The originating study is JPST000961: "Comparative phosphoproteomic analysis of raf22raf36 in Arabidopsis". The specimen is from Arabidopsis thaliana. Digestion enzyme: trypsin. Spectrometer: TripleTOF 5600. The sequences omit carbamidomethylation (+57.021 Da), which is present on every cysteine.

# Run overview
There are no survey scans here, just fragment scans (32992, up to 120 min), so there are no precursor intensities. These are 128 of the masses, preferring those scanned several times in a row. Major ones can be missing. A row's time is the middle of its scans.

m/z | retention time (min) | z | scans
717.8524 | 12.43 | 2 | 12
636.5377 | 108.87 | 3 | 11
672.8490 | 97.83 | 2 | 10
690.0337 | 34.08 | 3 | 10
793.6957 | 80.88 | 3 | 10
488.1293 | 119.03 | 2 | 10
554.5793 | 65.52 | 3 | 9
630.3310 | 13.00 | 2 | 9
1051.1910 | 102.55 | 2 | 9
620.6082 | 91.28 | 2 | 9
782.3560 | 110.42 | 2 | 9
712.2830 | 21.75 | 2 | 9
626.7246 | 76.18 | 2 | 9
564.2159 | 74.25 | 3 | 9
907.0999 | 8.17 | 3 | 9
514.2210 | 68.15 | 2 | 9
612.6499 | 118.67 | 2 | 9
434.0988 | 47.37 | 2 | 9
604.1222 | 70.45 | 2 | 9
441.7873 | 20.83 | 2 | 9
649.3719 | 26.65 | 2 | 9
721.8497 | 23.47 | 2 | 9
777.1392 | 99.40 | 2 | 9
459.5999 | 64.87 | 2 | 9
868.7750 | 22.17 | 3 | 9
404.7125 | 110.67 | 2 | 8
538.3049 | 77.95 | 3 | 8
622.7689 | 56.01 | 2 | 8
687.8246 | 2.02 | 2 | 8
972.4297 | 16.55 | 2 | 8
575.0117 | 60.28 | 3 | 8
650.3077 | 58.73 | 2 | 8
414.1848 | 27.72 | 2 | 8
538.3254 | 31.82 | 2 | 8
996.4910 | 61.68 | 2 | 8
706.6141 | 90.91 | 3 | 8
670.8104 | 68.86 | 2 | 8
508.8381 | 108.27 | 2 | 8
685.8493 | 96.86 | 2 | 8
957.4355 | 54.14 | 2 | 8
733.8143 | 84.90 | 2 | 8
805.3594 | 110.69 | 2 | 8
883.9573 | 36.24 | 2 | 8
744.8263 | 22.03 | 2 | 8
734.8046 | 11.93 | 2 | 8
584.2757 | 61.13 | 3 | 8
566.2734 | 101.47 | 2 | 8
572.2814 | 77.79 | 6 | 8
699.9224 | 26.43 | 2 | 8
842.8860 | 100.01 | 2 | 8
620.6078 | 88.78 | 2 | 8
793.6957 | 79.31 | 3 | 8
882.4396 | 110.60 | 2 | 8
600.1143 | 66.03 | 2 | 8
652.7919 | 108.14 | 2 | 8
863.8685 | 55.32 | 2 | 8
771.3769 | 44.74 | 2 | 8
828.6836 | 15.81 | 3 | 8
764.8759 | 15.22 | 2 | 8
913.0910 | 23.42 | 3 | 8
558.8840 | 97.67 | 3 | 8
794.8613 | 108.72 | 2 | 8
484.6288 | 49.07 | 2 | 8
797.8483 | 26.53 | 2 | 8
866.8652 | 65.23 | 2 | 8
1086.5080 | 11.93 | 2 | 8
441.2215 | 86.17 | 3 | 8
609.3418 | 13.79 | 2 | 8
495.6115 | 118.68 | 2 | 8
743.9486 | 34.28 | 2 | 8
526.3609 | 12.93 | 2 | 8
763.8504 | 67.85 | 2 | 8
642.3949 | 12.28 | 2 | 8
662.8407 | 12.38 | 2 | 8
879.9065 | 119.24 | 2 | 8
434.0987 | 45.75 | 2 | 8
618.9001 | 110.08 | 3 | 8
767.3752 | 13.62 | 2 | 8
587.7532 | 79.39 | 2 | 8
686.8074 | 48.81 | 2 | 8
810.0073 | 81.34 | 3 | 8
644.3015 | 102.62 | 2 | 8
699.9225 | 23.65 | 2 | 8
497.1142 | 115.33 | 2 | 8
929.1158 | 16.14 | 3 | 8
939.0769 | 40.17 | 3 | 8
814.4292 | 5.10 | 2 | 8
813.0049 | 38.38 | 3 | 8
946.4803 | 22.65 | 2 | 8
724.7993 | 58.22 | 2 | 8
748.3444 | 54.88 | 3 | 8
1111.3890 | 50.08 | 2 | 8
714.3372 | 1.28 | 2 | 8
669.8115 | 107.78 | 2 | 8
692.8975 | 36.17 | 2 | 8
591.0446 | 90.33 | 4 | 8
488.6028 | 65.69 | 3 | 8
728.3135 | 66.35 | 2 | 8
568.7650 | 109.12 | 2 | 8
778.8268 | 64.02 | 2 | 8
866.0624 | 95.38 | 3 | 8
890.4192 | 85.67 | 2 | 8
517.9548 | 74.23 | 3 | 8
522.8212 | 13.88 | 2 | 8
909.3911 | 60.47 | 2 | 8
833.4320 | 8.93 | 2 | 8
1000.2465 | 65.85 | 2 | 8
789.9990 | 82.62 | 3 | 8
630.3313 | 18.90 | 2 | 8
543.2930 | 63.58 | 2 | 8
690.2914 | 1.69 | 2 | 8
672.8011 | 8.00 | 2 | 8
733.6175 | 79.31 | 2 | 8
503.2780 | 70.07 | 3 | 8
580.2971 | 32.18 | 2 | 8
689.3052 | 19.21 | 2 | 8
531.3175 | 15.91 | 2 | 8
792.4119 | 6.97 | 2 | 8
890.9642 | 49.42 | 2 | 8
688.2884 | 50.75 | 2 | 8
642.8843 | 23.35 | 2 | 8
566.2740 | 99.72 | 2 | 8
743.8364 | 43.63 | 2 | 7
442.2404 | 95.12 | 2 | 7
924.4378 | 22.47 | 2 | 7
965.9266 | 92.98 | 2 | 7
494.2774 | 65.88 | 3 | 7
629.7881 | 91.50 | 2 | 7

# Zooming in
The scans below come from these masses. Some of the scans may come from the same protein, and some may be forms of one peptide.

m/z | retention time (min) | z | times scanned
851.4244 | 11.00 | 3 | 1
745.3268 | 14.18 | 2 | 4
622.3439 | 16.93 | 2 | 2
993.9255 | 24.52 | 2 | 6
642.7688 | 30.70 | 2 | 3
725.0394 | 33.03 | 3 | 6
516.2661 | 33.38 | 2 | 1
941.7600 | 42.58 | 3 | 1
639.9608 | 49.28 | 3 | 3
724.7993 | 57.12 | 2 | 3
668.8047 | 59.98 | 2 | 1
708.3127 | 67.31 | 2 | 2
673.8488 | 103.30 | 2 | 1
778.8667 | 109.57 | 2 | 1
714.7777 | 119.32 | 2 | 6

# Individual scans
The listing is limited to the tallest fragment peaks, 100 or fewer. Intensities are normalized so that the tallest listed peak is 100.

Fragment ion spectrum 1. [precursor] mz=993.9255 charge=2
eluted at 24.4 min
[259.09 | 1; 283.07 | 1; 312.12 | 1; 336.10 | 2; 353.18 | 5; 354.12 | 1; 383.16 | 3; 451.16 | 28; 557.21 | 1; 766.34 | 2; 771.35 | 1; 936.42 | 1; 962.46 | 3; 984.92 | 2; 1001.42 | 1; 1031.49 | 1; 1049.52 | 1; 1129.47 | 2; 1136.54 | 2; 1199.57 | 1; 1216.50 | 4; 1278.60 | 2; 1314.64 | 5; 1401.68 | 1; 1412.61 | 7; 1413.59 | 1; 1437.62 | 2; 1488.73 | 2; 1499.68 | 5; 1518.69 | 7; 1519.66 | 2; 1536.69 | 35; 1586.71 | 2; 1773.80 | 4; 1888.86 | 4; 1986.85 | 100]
Assignments: precursor+ 1986.85, b_16+ 1536.69, y_4+ 451.16, b_16-H2O+ 1518.69, y_14+ 1412.61, y_14-H3PO4+ 1314.64, y_15+ 1499.68, y_4-H3PO4+ 353.18, y_12+ 1216.50, b_19-H3PO4+ 1773.80, b_4-H2O+ 383.16, b_15+ 1437.62, precursor-H2O++ 984.92, b_16-NH3+ 1519.66, y_3-H2O+ 336.10, y_16+ 1586.71, y_11+ 1129.47, y_16-H3PO4+ 1488.73, b_8+ 771.35, b_3-H2O+ 312.12, b_2+ 259.09, y_2+ 283.07, y_11-H3PO4+ 1031.49, y_15-H3PO4+ 1401.68, y_9+ 1001.42
Shortlist:
1. EEAASSPVSGAADHQVPAS(ph)P: 99%

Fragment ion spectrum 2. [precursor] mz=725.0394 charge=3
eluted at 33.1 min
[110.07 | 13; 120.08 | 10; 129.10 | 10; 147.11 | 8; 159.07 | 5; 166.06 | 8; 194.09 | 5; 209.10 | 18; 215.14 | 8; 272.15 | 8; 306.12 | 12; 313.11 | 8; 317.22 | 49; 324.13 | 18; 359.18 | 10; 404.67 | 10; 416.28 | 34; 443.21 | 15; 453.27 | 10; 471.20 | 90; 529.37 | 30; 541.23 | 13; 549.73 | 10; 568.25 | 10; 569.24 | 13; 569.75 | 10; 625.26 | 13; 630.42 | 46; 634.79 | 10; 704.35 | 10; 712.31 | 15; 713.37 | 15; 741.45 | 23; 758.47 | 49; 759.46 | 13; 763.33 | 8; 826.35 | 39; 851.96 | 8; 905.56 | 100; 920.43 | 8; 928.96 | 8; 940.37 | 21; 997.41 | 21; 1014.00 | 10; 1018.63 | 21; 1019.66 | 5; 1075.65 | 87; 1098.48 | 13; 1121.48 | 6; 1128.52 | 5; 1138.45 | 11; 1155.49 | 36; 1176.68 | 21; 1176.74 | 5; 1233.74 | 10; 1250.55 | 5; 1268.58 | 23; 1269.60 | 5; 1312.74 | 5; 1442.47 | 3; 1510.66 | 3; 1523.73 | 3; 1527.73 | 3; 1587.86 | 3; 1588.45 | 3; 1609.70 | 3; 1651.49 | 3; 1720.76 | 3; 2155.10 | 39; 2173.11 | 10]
Assignments: y_8+ 905.56, b_4+ 471.20, y_10+ 1075.65, y_3+ 317.22, y_7+ 758.47, y_6+ 630.42, b_8+ 826.35, b_12+ 1155.49, y_4+ 416.28, y_5+ 529.37, y_7-NH3+ 741.45, b_13+ 1268.58, b_10+ 997.41, y_9+ 1018.63, b_9+ 940.37, y_11+ 1176.68, b_2+ 209.10, b_3+ 324.13, b_7+ 712.31, b_6+ 625.26, imm(H) 110.07, b_11-NH3++ 541.23, b_12-H2O++ 569.24, b_11+ 1098.48, b_3-H2O+ 306.12, b_12-NH3+ 1138.45, y_8++ 453.27, b_13++ 634.79, y_12+ 1233.74, y_1-H2O+ 129.10, b_8-H2O++ 404.67, b_11++ 549.73, b_5+ 568.25, b_20++ 1014.00, precursor+ 2173.11, y_1+ 147.11, int. TI 215.14, b_15-H2O++ 763.33, y_17++ 851.96, b_18-NH3++ 920.43, b_18++ 928.96, b_13-H2O+ 1250.55, y_16-H2O+ 1587.86
Shortlist:
1. HADFPGSNNGTGLFQTIVGLK: 99%

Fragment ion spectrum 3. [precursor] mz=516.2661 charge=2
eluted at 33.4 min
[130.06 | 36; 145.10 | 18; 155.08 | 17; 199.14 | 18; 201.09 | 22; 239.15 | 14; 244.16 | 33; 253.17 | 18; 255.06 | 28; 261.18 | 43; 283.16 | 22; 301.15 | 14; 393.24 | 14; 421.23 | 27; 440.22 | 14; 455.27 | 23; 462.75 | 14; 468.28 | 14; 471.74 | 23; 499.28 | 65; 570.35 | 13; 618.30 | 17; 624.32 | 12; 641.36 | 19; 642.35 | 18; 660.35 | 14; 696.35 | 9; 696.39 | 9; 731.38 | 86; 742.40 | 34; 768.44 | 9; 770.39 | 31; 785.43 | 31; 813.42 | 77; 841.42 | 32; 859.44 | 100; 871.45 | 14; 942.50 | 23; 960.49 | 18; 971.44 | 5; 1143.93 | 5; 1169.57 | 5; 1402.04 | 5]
Assignments: y_7+ 859.44, y_6+ 731.38, b_7+ 813.42, y_7-H2O+ 841.42, y_7-H2O++ 421.23, b_8++ 471.74, y_2-H2O+ 201.09, a_2+ 145.10, y_8+ 960.49, y_5+ 618.30, b_3+ 301.15, b_8-H2O++ 462.75
Shortlist:
1. ATQLRGWEA: 99%

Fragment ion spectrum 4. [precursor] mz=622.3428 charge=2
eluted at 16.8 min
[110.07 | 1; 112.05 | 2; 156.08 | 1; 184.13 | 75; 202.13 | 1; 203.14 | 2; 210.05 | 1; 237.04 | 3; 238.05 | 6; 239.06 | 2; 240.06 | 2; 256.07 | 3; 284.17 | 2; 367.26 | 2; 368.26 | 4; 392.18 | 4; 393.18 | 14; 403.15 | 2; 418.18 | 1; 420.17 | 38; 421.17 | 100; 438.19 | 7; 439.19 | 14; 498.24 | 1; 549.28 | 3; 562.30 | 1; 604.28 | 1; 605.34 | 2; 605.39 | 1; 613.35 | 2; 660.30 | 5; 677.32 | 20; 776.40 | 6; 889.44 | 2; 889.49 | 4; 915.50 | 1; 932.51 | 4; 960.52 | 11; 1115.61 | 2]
Assignments: b_5+ 677.32, b_8+ 960.52, b_6+ 776.40, b_5-NH3+ 660.30, b_7+ 889.49, y_2+ 284.17, b_4+ 562.30
Shortlist:
1. RYLEDVIAHK: 90%

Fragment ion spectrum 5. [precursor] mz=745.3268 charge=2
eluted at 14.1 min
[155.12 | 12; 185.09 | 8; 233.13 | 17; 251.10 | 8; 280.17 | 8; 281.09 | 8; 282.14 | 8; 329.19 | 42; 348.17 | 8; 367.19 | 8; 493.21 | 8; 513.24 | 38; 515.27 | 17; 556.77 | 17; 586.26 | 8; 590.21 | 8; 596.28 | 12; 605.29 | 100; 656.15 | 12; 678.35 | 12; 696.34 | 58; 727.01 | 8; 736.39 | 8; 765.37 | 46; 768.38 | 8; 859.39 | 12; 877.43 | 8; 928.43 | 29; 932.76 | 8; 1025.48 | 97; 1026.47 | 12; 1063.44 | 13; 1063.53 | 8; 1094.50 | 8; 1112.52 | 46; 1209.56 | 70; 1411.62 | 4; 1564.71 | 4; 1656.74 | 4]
Assignments: y_10++ 605.29, y_8+ 1025.48, y_10+ 1209.56, precursor-H3PO4++ 696.34, y_6+ 765.37, y_9+ 1112.52, y_3+ 329.19, y_8++ 513.24, y_7+ 928.43, y_4+ 515.27, y_9++ 556.77, y_10-H2O++ 596.28, int. YS 251.10, b_3-H3PO4+ 280.17, b_2+ 281.09, int. PSP 282.14, y_9-H2O+ 1094.50
Shortlist:
1. S(ph)IPSPYSYWPGR: 99%

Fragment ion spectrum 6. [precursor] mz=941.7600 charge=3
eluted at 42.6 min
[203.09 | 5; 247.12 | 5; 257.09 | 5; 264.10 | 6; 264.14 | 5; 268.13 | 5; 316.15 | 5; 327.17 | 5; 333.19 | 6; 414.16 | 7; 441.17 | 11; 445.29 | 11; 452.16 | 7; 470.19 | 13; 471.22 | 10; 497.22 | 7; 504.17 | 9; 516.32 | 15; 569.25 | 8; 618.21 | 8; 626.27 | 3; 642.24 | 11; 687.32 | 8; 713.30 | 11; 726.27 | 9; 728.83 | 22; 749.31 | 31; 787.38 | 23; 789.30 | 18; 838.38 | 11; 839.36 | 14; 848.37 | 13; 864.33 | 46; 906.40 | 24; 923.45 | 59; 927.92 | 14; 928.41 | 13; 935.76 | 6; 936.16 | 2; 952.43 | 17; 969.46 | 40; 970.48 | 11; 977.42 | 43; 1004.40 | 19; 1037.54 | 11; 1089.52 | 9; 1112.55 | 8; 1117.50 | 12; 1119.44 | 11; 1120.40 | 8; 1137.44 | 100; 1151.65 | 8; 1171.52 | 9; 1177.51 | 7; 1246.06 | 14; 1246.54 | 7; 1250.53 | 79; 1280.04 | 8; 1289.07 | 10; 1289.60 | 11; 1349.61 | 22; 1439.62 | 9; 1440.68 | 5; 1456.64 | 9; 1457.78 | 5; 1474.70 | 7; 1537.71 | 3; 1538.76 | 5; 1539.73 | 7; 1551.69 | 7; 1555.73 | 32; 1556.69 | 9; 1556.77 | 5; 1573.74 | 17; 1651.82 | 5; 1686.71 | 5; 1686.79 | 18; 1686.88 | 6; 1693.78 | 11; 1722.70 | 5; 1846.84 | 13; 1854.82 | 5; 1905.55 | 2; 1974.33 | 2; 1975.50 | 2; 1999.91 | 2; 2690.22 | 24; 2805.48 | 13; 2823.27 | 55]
Assignments: y_9+ 1137.44, y_10+ 1250.53, precursor+ 2823.27, y_7+ 864.33, y_8+ 977.42, b_10+ 969.46, b_16-H2O+ 1555.73, y_6+ 749.31, b_25+ 2690.22, y_11+ 1349.61, b_17+ 1686.79, b_16+ 1573.74, b_10-NH3+ 952.43, b_9-NH3+ 839.36, y_16++ 927.92, b_18+ 1846.84, b_5+ 441.17, y_9-H2O+ 1119.44, b_9-H2O+ 838.38, b_7+ 642.24, y_23-NH3++ 1289.60, y_4+ 471.22, b_24++ 1289.07, b_8-NH3+ 726.27, b_16-NH3+ 1556.69, b_12+ 1171.52, b_15-H2O+ 1456.64, int. CLDD 504.17, int. NPDS 414.16, y_13+ 1551.69, precursor-H2O+++ 935.76, y_2+ 247.12, y_3-H2O+ 316.15, y_16+ 1854.82
Shortlist:
1. GGNPDSNTLISDTTTVICLDDYHSLD: 99%

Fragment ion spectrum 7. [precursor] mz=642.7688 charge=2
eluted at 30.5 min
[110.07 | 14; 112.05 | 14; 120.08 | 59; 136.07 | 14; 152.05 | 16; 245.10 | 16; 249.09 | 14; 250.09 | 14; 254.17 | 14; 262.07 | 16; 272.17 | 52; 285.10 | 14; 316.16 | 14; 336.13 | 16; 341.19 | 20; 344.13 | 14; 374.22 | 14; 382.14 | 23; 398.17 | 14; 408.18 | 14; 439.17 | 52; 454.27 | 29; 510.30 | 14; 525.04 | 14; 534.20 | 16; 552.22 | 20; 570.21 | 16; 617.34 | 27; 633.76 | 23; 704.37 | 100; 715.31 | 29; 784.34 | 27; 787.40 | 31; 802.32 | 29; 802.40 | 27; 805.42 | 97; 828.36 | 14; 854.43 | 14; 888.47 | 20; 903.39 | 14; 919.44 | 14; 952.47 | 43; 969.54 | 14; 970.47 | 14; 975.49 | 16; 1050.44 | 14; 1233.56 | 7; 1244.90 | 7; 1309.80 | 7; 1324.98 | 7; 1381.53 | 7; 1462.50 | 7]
Assignments: y_6-H3PO4+ 704.37, y_7-H3PO4+ 805.42, imm(F) 120.08, y_2+ 272.17, y_3+ 439.17, y_6+ 802.32, y_4-H3PO4+ 454.27, y_5+ 715.31, y_5-H3PO4+ 617.34, y_6-H2O+ 784.34, b_3+ 382.14, precursor-H2O++ 633.76, y_3-H3PO4+ 341.19, b_5+ 570.21, b_7-H2O+ 828.36, y_7+ 903.39, y_8+ 1050.44
Shortlist:
1. FSM(ox)TSYIS(ph)PR: 99%

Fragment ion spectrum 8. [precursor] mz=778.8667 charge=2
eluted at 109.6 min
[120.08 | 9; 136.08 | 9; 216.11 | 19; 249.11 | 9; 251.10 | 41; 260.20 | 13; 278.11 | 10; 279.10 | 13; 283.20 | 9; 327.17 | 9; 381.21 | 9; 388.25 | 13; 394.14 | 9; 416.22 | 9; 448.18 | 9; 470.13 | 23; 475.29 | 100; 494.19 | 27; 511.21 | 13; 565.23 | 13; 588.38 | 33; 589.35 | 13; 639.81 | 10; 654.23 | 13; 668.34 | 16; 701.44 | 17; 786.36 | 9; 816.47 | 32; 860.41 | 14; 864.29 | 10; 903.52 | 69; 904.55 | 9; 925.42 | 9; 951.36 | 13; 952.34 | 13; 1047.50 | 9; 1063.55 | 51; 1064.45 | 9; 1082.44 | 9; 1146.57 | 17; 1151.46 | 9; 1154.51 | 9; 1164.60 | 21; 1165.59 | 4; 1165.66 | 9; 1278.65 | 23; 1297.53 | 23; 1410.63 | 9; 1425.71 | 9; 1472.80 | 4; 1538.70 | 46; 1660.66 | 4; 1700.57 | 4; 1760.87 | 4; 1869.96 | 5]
Assignments: y_4+ 475.29, y_8+ 903.52, y_9+ 1063.55, a_2+ 251.10, y_5+ 588.38, y_7+ 816.47, b_4+ 494.19, y_11+ 1278.65, b_11+ 1297.53, y_10+ 1164.60, y_6+ 701.44, y_10-H2O+ 1146.57, y_2+ 260.20, b_2+ 279.10, y_3+ 388.25, b_8-H2O+ 951.36, b_8-NH3+ 952.34, y_11++ 639.81, b_9-H2O+ 1064.45, b_9+ 1082.44, b_10-H2O+ 1151.46, b_12+ 1410.63
Shortlist:
1. DYNTCSDLLSQLK: 99%

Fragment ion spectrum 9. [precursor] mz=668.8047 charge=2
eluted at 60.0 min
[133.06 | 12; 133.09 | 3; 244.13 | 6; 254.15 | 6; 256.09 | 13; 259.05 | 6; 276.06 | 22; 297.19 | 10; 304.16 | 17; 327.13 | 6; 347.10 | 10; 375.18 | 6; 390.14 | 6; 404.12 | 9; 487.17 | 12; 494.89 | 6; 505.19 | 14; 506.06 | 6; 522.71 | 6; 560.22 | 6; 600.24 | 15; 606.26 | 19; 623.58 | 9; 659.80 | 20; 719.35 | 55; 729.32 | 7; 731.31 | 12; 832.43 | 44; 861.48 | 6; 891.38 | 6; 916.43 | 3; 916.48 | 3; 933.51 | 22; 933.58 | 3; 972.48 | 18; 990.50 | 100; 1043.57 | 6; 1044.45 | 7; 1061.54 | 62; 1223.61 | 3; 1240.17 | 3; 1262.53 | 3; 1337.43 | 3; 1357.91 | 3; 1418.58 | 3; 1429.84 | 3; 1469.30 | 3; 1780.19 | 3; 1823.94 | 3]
Assignments: y_9+ 990.50, y_10+ 1061.54, y_6+ 719.35, y_7+ 832.43, b_2+ 276.06, precursor-H2O++ 659.80, y_5+ 606.26, y_9-H2O+ 972.48, y_2+ 304.16, b_6-H2O+ 600.24, b_3+ 347.10, b_4+ 404.12, int. CAGT 390.14
Shortlist:
1. DCAGTILCAAER: 99%

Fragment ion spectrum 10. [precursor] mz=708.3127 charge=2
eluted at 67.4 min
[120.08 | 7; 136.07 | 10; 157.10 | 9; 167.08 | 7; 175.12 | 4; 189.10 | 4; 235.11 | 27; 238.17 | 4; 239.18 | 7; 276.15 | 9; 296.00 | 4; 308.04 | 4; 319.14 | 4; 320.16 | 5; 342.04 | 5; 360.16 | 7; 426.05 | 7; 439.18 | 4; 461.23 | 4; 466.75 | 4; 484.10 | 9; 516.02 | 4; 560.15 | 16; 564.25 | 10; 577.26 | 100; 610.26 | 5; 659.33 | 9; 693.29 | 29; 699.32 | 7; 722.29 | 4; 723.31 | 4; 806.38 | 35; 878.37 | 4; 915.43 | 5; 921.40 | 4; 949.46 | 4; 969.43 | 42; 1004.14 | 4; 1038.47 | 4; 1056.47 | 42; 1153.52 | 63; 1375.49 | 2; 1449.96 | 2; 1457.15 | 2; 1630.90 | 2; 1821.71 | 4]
Assignments: y_9++ 577.26, y_9+ 1153.52, y_7+ 969.43, y_8+ 1056.47, y_6+ 806.38, y_5+ 693.29, a_2+ 235.11, imm(Y) 136.07, y_4+ 564.25, imm(F) 120.08, precursor-H2O++ 699.32, b_5+ 610.26, y_8-H2O+ 1038.47
Shortlist:
1. DFPSYIECQEK: 99%

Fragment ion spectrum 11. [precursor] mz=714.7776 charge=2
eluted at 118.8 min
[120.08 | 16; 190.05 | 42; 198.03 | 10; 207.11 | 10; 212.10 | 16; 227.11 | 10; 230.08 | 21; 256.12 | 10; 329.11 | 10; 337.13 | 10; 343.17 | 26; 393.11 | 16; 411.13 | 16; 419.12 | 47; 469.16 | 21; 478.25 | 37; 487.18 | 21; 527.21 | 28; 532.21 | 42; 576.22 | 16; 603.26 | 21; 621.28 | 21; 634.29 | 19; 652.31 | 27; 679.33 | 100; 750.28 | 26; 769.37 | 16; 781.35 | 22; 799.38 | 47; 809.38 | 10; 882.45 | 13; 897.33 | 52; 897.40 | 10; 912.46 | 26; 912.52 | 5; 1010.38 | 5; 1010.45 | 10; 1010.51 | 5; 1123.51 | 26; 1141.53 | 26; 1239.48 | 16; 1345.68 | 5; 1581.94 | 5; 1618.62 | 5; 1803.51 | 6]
Assignments: y_7+ 897.33, b_3+ 419.12, y_7-H3PO4+ 799.38, b_1+ 190.05, b_4+ 532.21, y_6-H3PO4+ 652.31, y_10-H3PO4+ 1141.53, y_6+ 750.28, y_8-H3PO4+ 912.46, y_4+ 576.22, imm(F) 120.08, y_8+ 1010.45
Shortlist:
1. (ac)-M(ox)NDLFSSSFS(ph)R: 70%
2. (ac)-M(ox)NDLFSSS(ph)FSR: 25%

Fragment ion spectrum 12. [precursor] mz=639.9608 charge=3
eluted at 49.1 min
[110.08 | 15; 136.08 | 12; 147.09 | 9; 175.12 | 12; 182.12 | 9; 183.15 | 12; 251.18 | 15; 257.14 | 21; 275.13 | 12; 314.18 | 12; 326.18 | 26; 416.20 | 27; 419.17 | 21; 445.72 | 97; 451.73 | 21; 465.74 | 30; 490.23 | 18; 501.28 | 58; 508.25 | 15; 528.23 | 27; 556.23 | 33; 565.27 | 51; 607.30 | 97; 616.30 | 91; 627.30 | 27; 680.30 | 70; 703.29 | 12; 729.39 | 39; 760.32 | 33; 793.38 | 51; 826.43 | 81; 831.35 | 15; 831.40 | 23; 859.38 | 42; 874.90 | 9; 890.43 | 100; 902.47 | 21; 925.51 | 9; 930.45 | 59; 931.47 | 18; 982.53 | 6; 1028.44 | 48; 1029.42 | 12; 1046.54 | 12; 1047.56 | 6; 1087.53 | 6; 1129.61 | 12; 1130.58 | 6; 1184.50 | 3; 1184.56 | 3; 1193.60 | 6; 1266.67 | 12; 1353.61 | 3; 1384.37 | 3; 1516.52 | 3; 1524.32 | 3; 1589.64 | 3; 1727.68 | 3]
Assignments: y_8+ 890.43, y_8++ 445.72, precursor-H3PO4+++ 607.30, y_6-CH4SO+ 616.30, y_6+ 680.30, b_9-H3PO4+ 930.45, y_5-CH4SO+ 501.28, y_7+ 793.38, y_5+ 565.27, b_9+ 1028.44, y_7-CH4SO+ 729.39, b_9-H3PO4++ 465.74, b_6-H3PO4+ 627.30, b_8-H3PO4++ 416.20, b_8-H3PO4+ 831.40, y_4+ 508.25, y_10+ 1046.54, y_1+ 175.12, int. HH 275.13, y_9-CH4SO+ 925.51, y_10-CH4SO+ 982.53, y_11+ 1193.60, b_12+ 1353.61
Shortlist:
1. VS(ph)PSHHFGVPLDGSVM(ox)R: 85%
2. VSPS(ph)HHFGVPLDGSVM(ox)R: 10%

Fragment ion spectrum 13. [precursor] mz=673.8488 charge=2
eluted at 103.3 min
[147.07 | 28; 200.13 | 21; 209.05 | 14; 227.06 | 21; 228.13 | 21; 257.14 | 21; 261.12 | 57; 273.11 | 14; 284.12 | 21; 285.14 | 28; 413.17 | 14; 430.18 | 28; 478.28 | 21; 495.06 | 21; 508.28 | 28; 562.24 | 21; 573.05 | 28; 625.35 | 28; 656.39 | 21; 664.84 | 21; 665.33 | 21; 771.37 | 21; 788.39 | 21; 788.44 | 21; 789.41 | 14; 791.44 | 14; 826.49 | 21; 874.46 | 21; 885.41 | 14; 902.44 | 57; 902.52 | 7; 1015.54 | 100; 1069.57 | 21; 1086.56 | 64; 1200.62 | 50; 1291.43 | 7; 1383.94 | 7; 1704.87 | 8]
Assignments: b_8+ 1015.54, b_9+ 1086.56, b_7+ 902.44, y_2+ 261.12, b_10+ 1200.62, y_1+ 147.07, b_8++ 508.28, b_5+ 625.35, a_2+ 200.13, b_2+ 228.13, b_4+ 478.28, int. HFYN 562.24, precursor-H2O++ 664.84, precursor-NH3++ 665.33, b_6-NH3+ 771.37, b_6+ 788.39, b_7-NH3+ 885.41
Shortlist:
1. NIIHFYNLANQ: 99%

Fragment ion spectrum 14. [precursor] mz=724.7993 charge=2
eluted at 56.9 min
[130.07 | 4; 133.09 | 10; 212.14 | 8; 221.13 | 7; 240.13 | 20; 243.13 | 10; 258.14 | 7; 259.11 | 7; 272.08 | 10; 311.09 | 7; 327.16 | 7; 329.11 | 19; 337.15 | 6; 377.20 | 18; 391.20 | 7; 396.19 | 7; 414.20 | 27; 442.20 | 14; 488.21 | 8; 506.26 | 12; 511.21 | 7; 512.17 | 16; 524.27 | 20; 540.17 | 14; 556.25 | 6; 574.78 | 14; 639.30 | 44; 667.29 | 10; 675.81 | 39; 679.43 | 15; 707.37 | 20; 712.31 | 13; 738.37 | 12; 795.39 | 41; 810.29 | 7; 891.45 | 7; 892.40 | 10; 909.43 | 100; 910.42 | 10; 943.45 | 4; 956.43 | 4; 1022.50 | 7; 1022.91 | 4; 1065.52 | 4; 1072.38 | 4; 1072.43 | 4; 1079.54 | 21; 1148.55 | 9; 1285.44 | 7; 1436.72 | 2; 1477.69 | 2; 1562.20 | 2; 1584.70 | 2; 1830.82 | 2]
Assignments: y_8+ 909.43, y_5+ 639.30, y_7+ 795.39, precursor-H3PO4++ 675.81, y_10+ 1079.54, y_4+ 524.27, b_4-H3PO4+ 329.11, y_3+ 377.20, a_5+ 512.17, b_5-H3PO4+ 442.20, b_5+ 540.17, y_11-H3PO4++ 574.78, y_6+ 738.37, y_4-H2O+ 506.26, b_3-H3PO4+ 272.08, y_8-NH3+ 892.40, y_11-H3PO4+ 1148.55, y_2-H2O+ 258.14, b_8+ 810.29, y_9+ 1022.50, b_12-NH3+ 1285.44, b_10+ 1072.38
Shortlist:
1. SDS(ph)GINGVDFTEK: 95%

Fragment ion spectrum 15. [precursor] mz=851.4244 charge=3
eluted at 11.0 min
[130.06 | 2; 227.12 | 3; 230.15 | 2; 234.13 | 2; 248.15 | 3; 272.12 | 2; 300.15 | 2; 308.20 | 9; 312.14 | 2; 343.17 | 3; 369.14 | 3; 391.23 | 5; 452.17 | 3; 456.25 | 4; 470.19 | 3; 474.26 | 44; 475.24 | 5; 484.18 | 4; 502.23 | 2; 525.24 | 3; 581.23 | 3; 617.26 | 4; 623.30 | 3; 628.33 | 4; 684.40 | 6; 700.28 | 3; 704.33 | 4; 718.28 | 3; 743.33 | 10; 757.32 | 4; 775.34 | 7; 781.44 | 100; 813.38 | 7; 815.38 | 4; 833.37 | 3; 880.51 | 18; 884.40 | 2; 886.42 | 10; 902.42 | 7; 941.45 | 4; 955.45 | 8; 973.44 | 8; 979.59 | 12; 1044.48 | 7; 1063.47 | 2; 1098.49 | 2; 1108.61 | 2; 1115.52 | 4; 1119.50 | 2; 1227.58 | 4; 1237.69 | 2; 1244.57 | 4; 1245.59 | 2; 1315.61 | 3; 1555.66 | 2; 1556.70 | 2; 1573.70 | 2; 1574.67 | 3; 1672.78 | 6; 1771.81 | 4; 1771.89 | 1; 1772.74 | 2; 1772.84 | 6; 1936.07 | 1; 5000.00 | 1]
Assignments: y_7+ 781.44, y_4+ 474.26, y_8+ 880.51, y_9+ 979.59, b_9+ 973.44, b_9-H2O+ 955.45, b_8+ 902.42, b_10+ 1044.48, y_6+ 684.40, b_16+ 1672.78, y_7++ 391.23, b_11+ 1115.52, b_12+ 1244.57, b_17+ 1771.81, y_4-H2O+ 456.25, b_3-H2O+ 369.14, b_4-H2O+ 470.19, b_6-H2O+ 700.28, b_6+ 718.28, b_13+ 1315.61, y_2-H2O+ 230.15, b_11-NH3+ 1098.49, y_10+ 1108.61, y_11+ 1237.69, b_15-H2O+ 1555.66, b_15+ 1573.70, b_8-H2O+ 884.40
Shortlist:
1. EEQTETLAAAAEAEEVVPPIPETK: 99%

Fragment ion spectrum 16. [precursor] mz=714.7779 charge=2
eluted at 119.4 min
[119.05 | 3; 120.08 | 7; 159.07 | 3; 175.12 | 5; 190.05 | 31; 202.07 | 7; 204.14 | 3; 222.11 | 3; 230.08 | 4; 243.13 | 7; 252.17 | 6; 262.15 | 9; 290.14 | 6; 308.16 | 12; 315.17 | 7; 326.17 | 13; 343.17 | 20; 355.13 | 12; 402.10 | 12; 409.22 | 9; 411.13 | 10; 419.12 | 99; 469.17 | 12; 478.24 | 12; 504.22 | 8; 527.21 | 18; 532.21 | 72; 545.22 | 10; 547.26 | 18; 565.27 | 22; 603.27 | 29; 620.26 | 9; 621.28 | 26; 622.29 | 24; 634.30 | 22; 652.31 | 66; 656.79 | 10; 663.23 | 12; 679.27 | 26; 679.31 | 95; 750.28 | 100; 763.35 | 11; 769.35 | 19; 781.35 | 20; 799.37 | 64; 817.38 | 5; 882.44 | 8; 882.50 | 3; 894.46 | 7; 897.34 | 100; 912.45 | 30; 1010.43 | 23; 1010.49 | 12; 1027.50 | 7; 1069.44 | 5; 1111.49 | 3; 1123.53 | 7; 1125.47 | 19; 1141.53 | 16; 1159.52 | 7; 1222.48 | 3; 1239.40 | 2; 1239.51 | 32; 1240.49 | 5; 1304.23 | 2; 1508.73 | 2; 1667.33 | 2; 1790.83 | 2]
Assignments: y_6+ 750.28, y_7+ 897.34, b_3+ 419.12, b_4+ 532.21, y_6-H3PO4+ 652.31, y_7-H3PO4+ 799.37, y_10+ 1239.51, b_1+ 190.05, y_8-H3PO4+ 912.45, b_5+ 679.27, y_8+ 1010.43, y_5-H3PO4+ 565.27, y_9+ 1125.47, y_10-H3PO4+ 1141.53, y_4-H3PO4+ 478.24, b_3-NH3+ 402.10, y_10++ 620.26, y_2+ 262.15, y_3+ 409.22, imm(F) 120.08, y_9-H3PO4+ 1027.50, b_9-H3PO4+ 1069.44, int. ND 230.08, y_10-NH3+ 1222.48
Shortlist:
1. (ac)-M(ox)NDLFSSS(ph)FSR: 95%

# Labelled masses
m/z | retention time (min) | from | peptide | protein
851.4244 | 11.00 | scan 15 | EEQTETLAAAAEAEEVVPPIPETK | PETs
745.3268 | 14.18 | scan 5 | S(ph)IPSPYSYWPGR | EXA1
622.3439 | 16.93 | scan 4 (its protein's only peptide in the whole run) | RYLEDVIAHK | RPL17A (or a close relative) (rests on one peptide)
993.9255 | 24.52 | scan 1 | EEAASSPVSGAADHQVPAS(ph)P | MAP65-1
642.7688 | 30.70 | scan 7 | FSM(ox)TSYIS(ph)PR | hypothetical protein (A0A178W1A5)
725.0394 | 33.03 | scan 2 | HADFPGSNNGTGLFQTIVGLK | At1g32060
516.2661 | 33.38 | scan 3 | ATQLRGWEA | GDH2
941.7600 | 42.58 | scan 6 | GGNPDSNTLISDTTTVICLDDYHSLD | At1g32060
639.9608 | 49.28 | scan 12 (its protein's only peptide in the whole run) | VS(ph)PSHHFGVPLDGSVM(ox)R (site uncertain) | RLT2 (rests on one peptide)
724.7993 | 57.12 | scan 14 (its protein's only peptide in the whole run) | SDS(ph)GINGVDFTEK | RFS5 (rests on one peptide)
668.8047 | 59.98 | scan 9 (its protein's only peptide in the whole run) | DCAGTILCAAER | IVD (rests on one peptide)
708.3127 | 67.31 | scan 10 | DFPSYIECQEK | PHS1
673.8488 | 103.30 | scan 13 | NIIHFYNLANQ | VHA-A
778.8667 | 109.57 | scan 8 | DYNTCSDLLSQLK | RPN12A
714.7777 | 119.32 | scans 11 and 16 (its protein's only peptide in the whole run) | (ac)-M(ox)NDLFSSS(ph)FSR | SYP121 (rests on one peptide)

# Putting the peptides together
- Scans 2 and 6: 2 peptides of Phosphoribulokinase, chloroplastic (At1g32060, P25697). These scans cover residues 83-108 and 354-374 of its 395 residues.